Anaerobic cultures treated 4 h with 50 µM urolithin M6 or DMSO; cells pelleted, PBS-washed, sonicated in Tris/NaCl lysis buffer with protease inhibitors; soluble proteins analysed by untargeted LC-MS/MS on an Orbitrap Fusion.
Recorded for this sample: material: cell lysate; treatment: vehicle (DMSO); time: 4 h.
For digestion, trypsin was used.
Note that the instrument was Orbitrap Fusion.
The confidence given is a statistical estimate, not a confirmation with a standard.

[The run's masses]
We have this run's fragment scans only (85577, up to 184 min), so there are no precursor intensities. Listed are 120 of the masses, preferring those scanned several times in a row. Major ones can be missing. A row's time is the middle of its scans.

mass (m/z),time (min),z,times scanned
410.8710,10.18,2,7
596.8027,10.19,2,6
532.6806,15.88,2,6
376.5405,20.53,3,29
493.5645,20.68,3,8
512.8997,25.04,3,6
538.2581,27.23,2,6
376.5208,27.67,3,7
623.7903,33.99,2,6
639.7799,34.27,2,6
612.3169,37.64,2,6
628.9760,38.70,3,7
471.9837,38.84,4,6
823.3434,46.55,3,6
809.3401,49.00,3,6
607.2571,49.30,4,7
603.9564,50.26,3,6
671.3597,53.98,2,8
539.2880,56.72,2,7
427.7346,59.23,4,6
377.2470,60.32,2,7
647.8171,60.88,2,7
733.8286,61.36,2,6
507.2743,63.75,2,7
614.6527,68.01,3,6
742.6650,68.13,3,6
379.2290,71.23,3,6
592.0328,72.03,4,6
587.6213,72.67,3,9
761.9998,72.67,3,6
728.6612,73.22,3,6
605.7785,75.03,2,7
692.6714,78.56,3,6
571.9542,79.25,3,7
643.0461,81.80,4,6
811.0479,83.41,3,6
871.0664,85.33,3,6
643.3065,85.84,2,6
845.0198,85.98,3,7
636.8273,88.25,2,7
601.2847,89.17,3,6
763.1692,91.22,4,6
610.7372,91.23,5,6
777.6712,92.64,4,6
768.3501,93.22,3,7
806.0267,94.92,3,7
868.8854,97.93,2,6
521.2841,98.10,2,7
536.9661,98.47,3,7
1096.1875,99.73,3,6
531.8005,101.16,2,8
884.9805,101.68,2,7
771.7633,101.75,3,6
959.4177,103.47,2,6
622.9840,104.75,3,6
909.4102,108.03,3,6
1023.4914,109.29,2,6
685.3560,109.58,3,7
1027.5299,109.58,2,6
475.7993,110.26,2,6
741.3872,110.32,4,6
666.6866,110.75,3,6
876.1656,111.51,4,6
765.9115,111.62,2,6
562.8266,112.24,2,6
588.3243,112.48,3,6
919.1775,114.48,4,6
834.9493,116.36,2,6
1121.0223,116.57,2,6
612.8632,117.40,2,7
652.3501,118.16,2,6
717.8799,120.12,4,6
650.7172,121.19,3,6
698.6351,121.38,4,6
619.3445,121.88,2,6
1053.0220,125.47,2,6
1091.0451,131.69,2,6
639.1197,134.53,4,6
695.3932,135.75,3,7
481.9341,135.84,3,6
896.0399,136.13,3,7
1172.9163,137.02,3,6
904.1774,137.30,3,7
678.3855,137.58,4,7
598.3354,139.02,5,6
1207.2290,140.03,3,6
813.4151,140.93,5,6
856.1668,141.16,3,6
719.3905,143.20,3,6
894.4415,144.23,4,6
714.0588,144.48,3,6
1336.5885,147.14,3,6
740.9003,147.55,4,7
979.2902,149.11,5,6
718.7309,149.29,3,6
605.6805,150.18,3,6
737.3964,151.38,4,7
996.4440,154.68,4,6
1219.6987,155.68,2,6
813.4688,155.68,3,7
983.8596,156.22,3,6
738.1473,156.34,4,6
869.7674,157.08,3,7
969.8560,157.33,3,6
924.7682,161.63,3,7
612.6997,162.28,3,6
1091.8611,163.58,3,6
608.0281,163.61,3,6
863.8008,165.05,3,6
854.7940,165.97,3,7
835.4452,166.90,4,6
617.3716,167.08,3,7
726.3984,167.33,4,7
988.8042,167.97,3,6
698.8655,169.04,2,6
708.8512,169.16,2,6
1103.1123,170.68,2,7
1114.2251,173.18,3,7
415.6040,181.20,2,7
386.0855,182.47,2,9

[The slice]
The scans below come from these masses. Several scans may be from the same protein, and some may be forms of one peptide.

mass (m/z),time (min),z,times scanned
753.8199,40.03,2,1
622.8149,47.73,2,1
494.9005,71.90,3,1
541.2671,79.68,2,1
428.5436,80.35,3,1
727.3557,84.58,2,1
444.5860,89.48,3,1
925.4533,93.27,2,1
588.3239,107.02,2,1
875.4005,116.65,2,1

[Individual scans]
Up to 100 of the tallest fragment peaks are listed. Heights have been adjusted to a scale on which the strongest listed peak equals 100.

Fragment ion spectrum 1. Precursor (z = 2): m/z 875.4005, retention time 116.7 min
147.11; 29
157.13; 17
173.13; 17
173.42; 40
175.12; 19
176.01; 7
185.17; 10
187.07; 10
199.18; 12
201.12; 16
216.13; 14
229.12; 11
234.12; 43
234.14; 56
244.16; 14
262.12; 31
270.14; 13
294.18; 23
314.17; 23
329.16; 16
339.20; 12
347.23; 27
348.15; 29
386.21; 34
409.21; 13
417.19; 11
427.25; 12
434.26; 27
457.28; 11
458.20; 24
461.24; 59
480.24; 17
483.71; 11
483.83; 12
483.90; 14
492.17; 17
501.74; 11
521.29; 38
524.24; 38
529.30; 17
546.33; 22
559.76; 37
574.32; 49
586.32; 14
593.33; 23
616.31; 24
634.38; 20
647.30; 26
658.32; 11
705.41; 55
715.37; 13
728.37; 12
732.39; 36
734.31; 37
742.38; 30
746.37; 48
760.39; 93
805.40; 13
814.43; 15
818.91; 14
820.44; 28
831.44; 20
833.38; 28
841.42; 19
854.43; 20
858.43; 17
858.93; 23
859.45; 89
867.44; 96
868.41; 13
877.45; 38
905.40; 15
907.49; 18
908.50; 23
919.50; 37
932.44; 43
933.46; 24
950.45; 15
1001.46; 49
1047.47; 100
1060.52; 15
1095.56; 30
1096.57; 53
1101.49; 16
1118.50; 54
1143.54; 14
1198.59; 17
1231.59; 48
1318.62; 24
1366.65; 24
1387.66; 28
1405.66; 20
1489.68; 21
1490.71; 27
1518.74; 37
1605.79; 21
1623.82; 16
Hits:
1. NFDDYSTGSGIIADFK (confidence 90%)
Protein: Ferredoxin (CLOSTASPAR_05248, C0D7K1, [Clostridium] asparagiforme)
Labelled peaks: 147.11 = y1 | 234.12 = a2 | 262.12 = b2 | 294.18 = y2 | 409.21 = y3 | 480.24 = y4 | 492.17 = b4 | 593.33 = y5 | 907.49 = y9 | 1095.56 = y11

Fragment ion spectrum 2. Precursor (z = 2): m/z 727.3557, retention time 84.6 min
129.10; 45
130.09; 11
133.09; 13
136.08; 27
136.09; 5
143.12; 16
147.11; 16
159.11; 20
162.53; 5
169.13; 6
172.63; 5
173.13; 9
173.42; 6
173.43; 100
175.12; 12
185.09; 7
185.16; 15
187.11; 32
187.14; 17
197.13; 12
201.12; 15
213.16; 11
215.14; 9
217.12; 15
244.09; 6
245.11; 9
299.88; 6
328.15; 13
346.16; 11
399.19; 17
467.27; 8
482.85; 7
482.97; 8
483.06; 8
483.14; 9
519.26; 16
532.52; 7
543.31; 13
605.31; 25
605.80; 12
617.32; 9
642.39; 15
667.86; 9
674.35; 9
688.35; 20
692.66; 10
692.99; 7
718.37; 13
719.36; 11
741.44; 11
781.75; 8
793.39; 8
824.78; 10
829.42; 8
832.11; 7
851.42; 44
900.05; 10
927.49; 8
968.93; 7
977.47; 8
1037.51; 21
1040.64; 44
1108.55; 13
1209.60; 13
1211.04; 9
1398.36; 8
Hits: not identified

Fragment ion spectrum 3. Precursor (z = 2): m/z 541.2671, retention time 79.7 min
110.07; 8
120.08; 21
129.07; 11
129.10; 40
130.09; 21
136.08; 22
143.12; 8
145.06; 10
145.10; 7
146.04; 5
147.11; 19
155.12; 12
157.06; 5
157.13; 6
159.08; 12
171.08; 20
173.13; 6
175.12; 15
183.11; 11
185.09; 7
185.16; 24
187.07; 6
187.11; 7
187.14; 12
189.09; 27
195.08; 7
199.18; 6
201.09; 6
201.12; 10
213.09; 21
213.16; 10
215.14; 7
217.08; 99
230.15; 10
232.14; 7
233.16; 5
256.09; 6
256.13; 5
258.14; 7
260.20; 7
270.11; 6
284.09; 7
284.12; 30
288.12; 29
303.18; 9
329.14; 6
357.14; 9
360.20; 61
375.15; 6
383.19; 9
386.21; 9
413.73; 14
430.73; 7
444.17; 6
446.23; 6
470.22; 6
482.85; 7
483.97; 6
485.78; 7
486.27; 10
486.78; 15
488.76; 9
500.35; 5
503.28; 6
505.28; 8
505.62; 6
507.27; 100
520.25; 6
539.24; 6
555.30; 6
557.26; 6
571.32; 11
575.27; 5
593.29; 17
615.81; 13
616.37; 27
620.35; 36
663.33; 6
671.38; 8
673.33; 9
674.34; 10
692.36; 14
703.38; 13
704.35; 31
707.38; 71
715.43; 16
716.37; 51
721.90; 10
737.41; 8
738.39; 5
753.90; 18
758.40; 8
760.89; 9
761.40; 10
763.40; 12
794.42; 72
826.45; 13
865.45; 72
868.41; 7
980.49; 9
Hits:
1. TDASSLFGAGR (confidence 99%)
Protein: Metallo-beta-lactamase domain-containing protein (ABID13_002890, A0ABV2FYY3, Enterocloster citroniae)
Labelled peaks: 120.08 = immonium F | 129.07 = internal GA | 159.08 = internal AS | 173.13 = internal SL-28 | 175.12 = y1 | 183.11 = internal SL-18 | 187.07 = internal DA | 189.09 = a2 | 201.12 = internal SL | 217.08 = b2 | 232.14 = y2 | 270.11 = b3-18 | 288.12 = b3 | 303.18 = y3 | 357.14 = b4-18 | 360.20 = y4 | 375.15 = b4 | 444.17 = b5-18 | 507.27 = y5 | 557.26 = b6-18 | 620.35 = y6 | 707.38 = y7 | 794.42 = y8 | 865.45 = y9 | 980.49 = y10

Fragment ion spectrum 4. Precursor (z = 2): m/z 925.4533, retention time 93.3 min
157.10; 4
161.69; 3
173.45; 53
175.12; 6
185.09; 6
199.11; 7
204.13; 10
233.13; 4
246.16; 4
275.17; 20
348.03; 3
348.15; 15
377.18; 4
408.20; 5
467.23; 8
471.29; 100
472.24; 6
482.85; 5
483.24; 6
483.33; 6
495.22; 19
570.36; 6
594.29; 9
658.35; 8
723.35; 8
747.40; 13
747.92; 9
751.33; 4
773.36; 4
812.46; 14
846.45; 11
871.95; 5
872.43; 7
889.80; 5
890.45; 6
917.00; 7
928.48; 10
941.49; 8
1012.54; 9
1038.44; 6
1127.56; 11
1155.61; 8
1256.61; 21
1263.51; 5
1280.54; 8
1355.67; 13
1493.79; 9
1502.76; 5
Hits:
1. SPYFVEDAEGNAVPVAGK (confidence 99%)
Protein: Ferredoxin (CLOSTASPAR_05248, C0D7K1, [Clostridium] asparagiforme)
Labelled peaks: 157.10 = a2 | 185.09 = b2 | 204.13 = y2 | 275.17 = y3 | 348.15 = b3 | 467.23 = a4 | 471.29 = y5 | 495.22 = b4 | 570.36 = y6 | 594.29 = b5 | 723.35 = b6 | 751.33 = internal PYFVED | 812.46 = y9 | 941.49 = y10 | 1012.54 = y11 | 1038.44 = b9 | 1127.56 = y12 | 1256.61 = y13 | 1263.51 = b12-17 | 1280.54 = b12 | 1355.67 = y14 | 1502.76 = y15

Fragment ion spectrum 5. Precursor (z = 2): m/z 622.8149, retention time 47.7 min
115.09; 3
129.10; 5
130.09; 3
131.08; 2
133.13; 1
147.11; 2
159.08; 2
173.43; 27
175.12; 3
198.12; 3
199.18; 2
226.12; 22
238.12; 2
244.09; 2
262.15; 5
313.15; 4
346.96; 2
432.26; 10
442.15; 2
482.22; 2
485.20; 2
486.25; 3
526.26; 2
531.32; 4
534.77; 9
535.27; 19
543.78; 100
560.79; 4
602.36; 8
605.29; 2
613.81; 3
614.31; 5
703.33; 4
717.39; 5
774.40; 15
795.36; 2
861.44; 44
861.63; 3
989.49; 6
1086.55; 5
Hits:
1. ASPQSGDAVGISR (confidence 99%)
Protein: Cell wall-binding protein (WMQ36_07465, A0ABV1D368, Enterocloster hominis)
Labelled peaks: 131.08 = a2 | 159.08 = b2 | 175.12 = y1 | 198.12 = internal PQ-28 | 226.12 = internal PQ | 238.12 = b3-18 | 244.09 = internal GDA | 262.15 = y2 | 313.15 = internal SPQ | 432.26 = y4 | 486.25 = y10-18(2+) | 531.32 = y5 | 534.77 = y11-18(2+) | 543.78 = y11(2+) | 602.36 = y6 | 613.81 = parent-18(2+) | 717.39 = y7 | 774.40 = y8 | 795.36 = b9-18 | 861.44 = y9 | 989.49 = y10 | 1086.55 = y11

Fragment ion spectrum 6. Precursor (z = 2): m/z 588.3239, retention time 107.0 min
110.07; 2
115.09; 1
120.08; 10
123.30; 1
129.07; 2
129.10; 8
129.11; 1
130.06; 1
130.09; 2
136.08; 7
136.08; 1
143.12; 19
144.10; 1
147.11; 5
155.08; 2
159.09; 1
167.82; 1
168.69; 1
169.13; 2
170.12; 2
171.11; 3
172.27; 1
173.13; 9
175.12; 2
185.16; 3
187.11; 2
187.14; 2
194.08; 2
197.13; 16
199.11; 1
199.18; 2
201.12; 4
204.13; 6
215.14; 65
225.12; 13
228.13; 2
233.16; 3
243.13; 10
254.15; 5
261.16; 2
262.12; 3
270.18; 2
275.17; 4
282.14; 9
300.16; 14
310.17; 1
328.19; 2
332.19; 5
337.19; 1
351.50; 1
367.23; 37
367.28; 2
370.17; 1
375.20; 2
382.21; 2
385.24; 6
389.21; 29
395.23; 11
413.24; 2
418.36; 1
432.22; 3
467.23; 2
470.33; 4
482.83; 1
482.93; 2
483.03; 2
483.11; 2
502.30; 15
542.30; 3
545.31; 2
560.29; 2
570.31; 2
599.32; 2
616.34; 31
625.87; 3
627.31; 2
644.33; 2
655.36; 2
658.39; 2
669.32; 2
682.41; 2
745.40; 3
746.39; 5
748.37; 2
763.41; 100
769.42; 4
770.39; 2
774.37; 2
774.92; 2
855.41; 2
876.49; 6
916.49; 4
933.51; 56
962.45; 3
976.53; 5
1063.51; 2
Hits:
1. EIGIFNIGGAGK (confidence 99%)
Protein: 4-deoxy-L-threo-5-hexosulose-uronate ketol-isomerase (kduI, A0ABV1D8R8, Enterocloster hominis)
Labelled peaks: 120.08 = immonium F | 129.07 = internal GA | 129.10 = y1-18 | 130.09 = y1-17 | 143.12 = internal IG-28 | 147.11 = y1 | 171.11 = internal IG | 187.11 = y2-17 | 204.13 = y2 | 215.14 = a2 | 225.12 = b2-18 | 228.13 = internal NI | 233.16 = internal IF-28 | 243.13 = b2 | 261.16 = internal IF | 262.12 = internal FN | 275.17 = y3 | 282.14 = b3-18 | 300.16 = b3 | 332.19 = y4 | 375.20 = internal IFN | 382.21 = y8(2+) | 385.24 = a4 | 389.21 = y5 | 395.23 = b4-18 | 413.24 = b4 | 432.22 = internal GIFN | 502.30 = y6 | 542.30 = b5-18 | 599.32 = y7-17 | 616.34 = y7 | 746.39 = y8-17 | 763.41 = y8 | 769.42 = b7-18 | 876.49 = y9 | 916.49 = y10-17 | 933.51 = y10

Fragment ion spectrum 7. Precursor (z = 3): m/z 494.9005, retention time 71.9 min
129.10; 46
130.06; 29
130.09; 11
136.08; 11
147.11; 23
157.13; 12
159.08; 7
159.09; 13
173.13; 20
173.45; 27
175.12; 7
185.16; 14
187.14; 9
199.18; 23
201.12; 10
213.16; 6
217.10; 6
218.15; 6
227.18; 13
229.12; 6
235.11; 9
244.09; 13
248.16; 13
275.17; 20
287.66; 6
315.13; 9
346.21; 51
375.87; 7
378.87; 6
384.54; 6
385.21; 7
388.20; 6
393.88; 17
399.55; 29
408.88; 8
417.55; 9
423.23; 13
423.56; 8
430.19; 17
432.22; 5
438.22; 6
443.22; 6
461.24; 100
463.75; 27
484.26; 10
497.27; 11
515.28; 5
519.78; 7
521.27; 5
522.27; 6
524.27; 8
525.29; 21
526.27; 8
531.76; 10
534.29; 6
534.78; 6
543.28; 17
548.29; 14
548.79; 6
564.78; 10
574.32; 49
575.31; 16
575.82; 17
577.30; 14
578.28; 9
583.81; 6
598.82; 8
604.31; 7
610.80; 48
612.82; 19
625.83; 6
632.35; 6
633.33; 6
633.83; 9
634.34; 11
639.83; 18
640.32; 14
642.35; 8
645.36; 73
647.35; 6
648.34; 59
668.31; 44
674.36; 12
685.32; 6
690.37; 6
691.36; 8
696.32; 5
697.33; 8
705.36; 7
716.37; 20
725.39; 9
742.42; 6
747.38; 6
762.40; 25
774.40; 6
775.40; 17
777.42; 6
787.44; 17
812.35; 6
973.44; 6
Hits:
1. FDVRPGDGDFETK (confidence 90%)
Protein: Ferredoxin (CLOSTASPAR_05248, C0D7K1, [Clostridium] asparagiforme)
Labelled peaks: 129.10 = y1-18 | 130.09 = y1-17 | 147.11 = y1 | 235.11 = a2 | 248.16 = y2 | 524.27 = y4 | 610.80 = y11(2+) | 668.31 = y12(2+) | 696.32 = y6

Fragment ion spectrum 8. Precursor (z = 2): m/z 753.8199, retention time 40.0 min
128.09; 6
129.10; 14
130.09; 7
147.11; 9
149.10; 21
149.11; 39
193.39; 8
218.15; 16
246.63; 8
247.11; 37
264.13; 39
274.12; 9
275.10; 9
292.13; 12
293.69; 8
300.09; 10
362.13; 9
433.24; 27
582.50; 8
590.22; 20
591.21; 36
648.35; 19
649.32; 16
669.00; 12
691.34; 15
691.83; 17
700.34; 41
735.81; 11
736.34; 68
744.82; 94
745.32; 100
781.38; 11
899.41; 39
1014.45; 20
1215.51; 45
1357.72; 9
Hits:
1. QYSNDYSSESQAK (confidence 99%)
Protein: Ferredoxin (CLOSTASPAR_05248, C0D7K1, [Clostridium] asparagiforme)
Labelled peaks: 129.10 = y1-18 | 130.09 = y1-17 | 147.11 = y1 | 218.15 = y2 | 264.13 = a2 | 274.12 = b2-18 | 275.10 = b2-17 | 292.13 = b2 | 362.13 = b3-17 | 433.24 = y4 | 590.22 = b5-18 | 591.21 = b5-17 | 649.32 = y6 | 736.34 = y7 | 744.82 = parent-18(2+) | 745.32 = parent-17(2+) | 899.41 = y8 | 1014.45 = y9 | 1215.51 = y11

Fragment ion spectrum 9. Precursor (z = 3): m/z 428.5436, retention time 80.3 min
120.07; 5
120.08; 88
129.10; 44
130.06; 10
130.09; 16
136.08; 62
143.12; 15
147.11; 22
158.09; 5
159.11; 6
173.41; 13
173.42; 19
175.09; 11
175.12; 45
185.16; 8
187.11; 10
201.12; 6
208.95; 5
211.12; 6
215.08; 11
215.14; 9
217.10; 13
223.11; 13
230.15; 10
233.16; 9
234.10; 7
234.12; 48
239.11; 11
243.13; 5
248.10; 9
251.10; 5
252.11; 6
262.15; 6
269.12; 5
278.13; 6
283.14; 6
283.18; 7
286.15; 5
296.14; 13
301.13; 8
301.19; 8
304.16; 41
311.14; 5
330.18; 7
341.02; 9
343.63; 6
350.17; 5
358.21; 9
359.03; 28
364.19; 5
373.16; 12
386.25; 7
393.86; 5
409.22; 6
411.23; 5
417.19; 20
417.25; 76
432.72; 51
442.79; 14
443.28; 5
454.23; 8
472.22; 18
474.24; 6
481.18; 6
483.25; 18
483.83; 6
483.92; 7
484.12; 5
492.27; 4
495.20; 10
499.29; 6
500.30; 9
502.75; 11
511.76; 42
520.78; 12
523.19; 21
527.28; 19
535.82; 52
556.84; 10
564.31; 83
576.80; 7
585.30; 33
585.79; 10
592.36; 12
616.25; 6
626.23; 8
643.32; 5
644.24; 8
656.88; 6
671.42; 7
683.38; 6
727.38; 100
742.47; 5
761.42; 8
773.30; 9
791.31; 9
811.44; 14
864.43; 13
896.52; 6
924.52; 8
Hits:
1. NFGTHYFLER (confidence 99%)
Protein: 4-deoxy-L-threo-5-hexosulose-uronate ketol-isomerase (kduI, A0ABV1D8R8, Enterocloster hominis)
Labelled peaks: 120.08 = immonium F | 136.08 = immonium Y | 158.09 = y1-17 | 175.12 = y1 | 211.12 = internal TH-28 | 215.14 = internal LE-28 | 234.12 = a2 | 239.11 = internal TH | 243.13 = internal LE | 278.13 = internal GTH-18 | 283.14 = internal YF-28 | 286.15 = y2-18 | 296.14 = internal GTH | 301.13 = b3-18 | 304.16 = y2 | 311.14 = internal YF | 364.19 = y5(2+) | 417.25 = y3 | 432.72 = y6(2+) | 474.24 = y7-18(2+) | 483.25 = y7(2+) | 502.75 = y8-18(2+) | 511.76 = y8(2+) | 564.31 = y4 | 727.38 = y5 | 864.43 = y6

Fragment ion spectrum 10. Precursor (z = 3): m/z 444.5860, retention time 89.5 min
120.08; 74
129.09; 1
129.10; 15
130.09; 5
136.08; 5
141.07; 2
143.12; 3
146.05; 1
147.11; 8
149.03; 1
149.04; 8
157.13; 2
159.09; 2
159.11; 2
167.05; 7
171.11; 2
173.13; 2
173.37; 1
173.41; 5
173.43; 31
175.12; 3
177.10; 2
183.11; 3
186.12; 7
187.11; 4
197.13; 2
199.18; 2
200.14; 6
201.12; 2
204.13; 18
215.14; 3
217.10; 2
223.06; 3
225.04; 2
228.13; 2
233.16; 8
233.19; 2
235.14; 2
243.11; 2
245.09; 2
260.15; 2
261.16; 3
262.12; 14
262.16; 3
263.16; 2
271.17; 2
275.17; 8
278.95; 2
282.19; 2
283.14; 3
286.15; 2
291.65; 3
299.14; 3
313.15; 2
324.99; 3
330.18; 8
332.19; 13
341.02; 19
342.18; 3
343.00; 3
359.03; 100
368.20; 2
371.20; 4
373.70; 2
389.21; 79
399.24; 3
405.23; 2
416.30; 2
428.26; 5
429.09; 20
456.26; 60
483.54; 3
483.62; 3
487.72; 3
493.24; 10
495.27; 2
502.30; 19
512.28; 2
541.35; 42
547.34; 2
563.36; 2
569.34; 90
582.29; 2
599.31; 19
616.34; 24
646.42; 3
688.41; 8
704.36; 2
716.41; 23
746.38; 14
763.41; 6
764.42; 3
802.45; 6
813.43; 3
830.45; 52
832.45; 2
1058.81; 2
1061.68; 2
Compared with scan 6, this peptide measures about 156.10 Da heavier. The peaks in common include scan 6's y1, y2, y3, y4, y5, y6, y7 and y8. Shifted by that mass: scan 6's b2 to 399.24 (b3 here), b3 to 456.26 (b4 here), b4 to 569.34 (b5 here).
Hits:
1. REIGIFNIGGAGK (confidence 99%)
Protein: 4-deoxy-L-threo-5-hexosulose-uronate ketol-isomerase (kduI, A0ABV1D8R8, Enterocloster hominis)
Labelled peaks: 120.08 = immonium F | 129.10 = y1-18 | 130.09 = y1-17 | 143.12 = internal IG-28 | 147.11 = y1 | 171.11 = internal IG | 186.12 = y2-18 | 187.11 = y2-17 | 200.14 = internal NI-28 | 204.13 = y2 | 228.13 = internal NI | 233.16 = internal IF-28 | 243.11 = internal GGAG | 261.16 = internal IF | 262.12 = internal FN | 275.17 = y3 | 286.15 = b2 | 332.19 = y4 | 342.18 = internal NIGG | 373.70 = y8-17(2+) | 389.21 = y5 | 399.24 = b3 | 428.26 = a4 | 456.26 = b4 | 502.30 = y6 | 541.35 = a5 | 569.34 = b5 | 599.31 = y7-17 | 616.34 = y7 | 688.41 = a6 | 716.41 = b6 | 746.38 = y8-17 | 763.41 = y8 | 830.45 = b7

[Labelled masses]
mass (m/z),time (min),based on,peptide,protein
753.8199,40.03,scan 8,QYSNDYSSESQAK,Ferredoxin (C0D7K1)
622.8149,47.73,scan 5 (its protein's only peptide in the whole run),ASPQSGDAVGISR,Cell wall-binding protein (A0ABV1D368) (rests on one peptide)
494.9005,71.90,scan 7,FDVRPGDGDFETK,Ferredoxin (C0D7K1)
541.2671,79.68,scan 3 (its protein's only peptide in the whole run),TDASSLFGAGR,Metallo-beta-lactamase domain-containing protein (A0ABV2FYY3) (rests on one peptide)
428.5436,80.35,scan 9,NFGTHYFLER,kduI
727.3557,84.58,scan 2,unassigned,-
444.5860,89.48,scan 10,REIGIFNIGGAGK,kduI
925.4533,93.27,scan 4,SPYFVEDAEGNAVPVAGK,Ferredoxin (C0D7K1)
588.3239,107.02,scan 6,EIGIFNIGGAGK,kduI
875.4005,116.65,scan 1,NFDDYSTGSGIIADFK,Ferredoxin (C0D7K1)

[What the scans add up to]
- Scans 1, 4, 7 and 8: 4 peptides of Ferredoxin (CLOSTASPAR_05248, C0D7K1, [Clostridium] asparagiforme). These scans cover residues 20-37, 116-128, 210-222 and 226-241 of its 340 residues.
- Scans 6, 9 and 10: 3 peptides of 4-deoxy-L-threo-5-hexosulose-uronate ketol-isomerase (kduI, A0ABV1D8R8, Enterocloster hominis). These scans cover residues 68-90 of its 280 residues.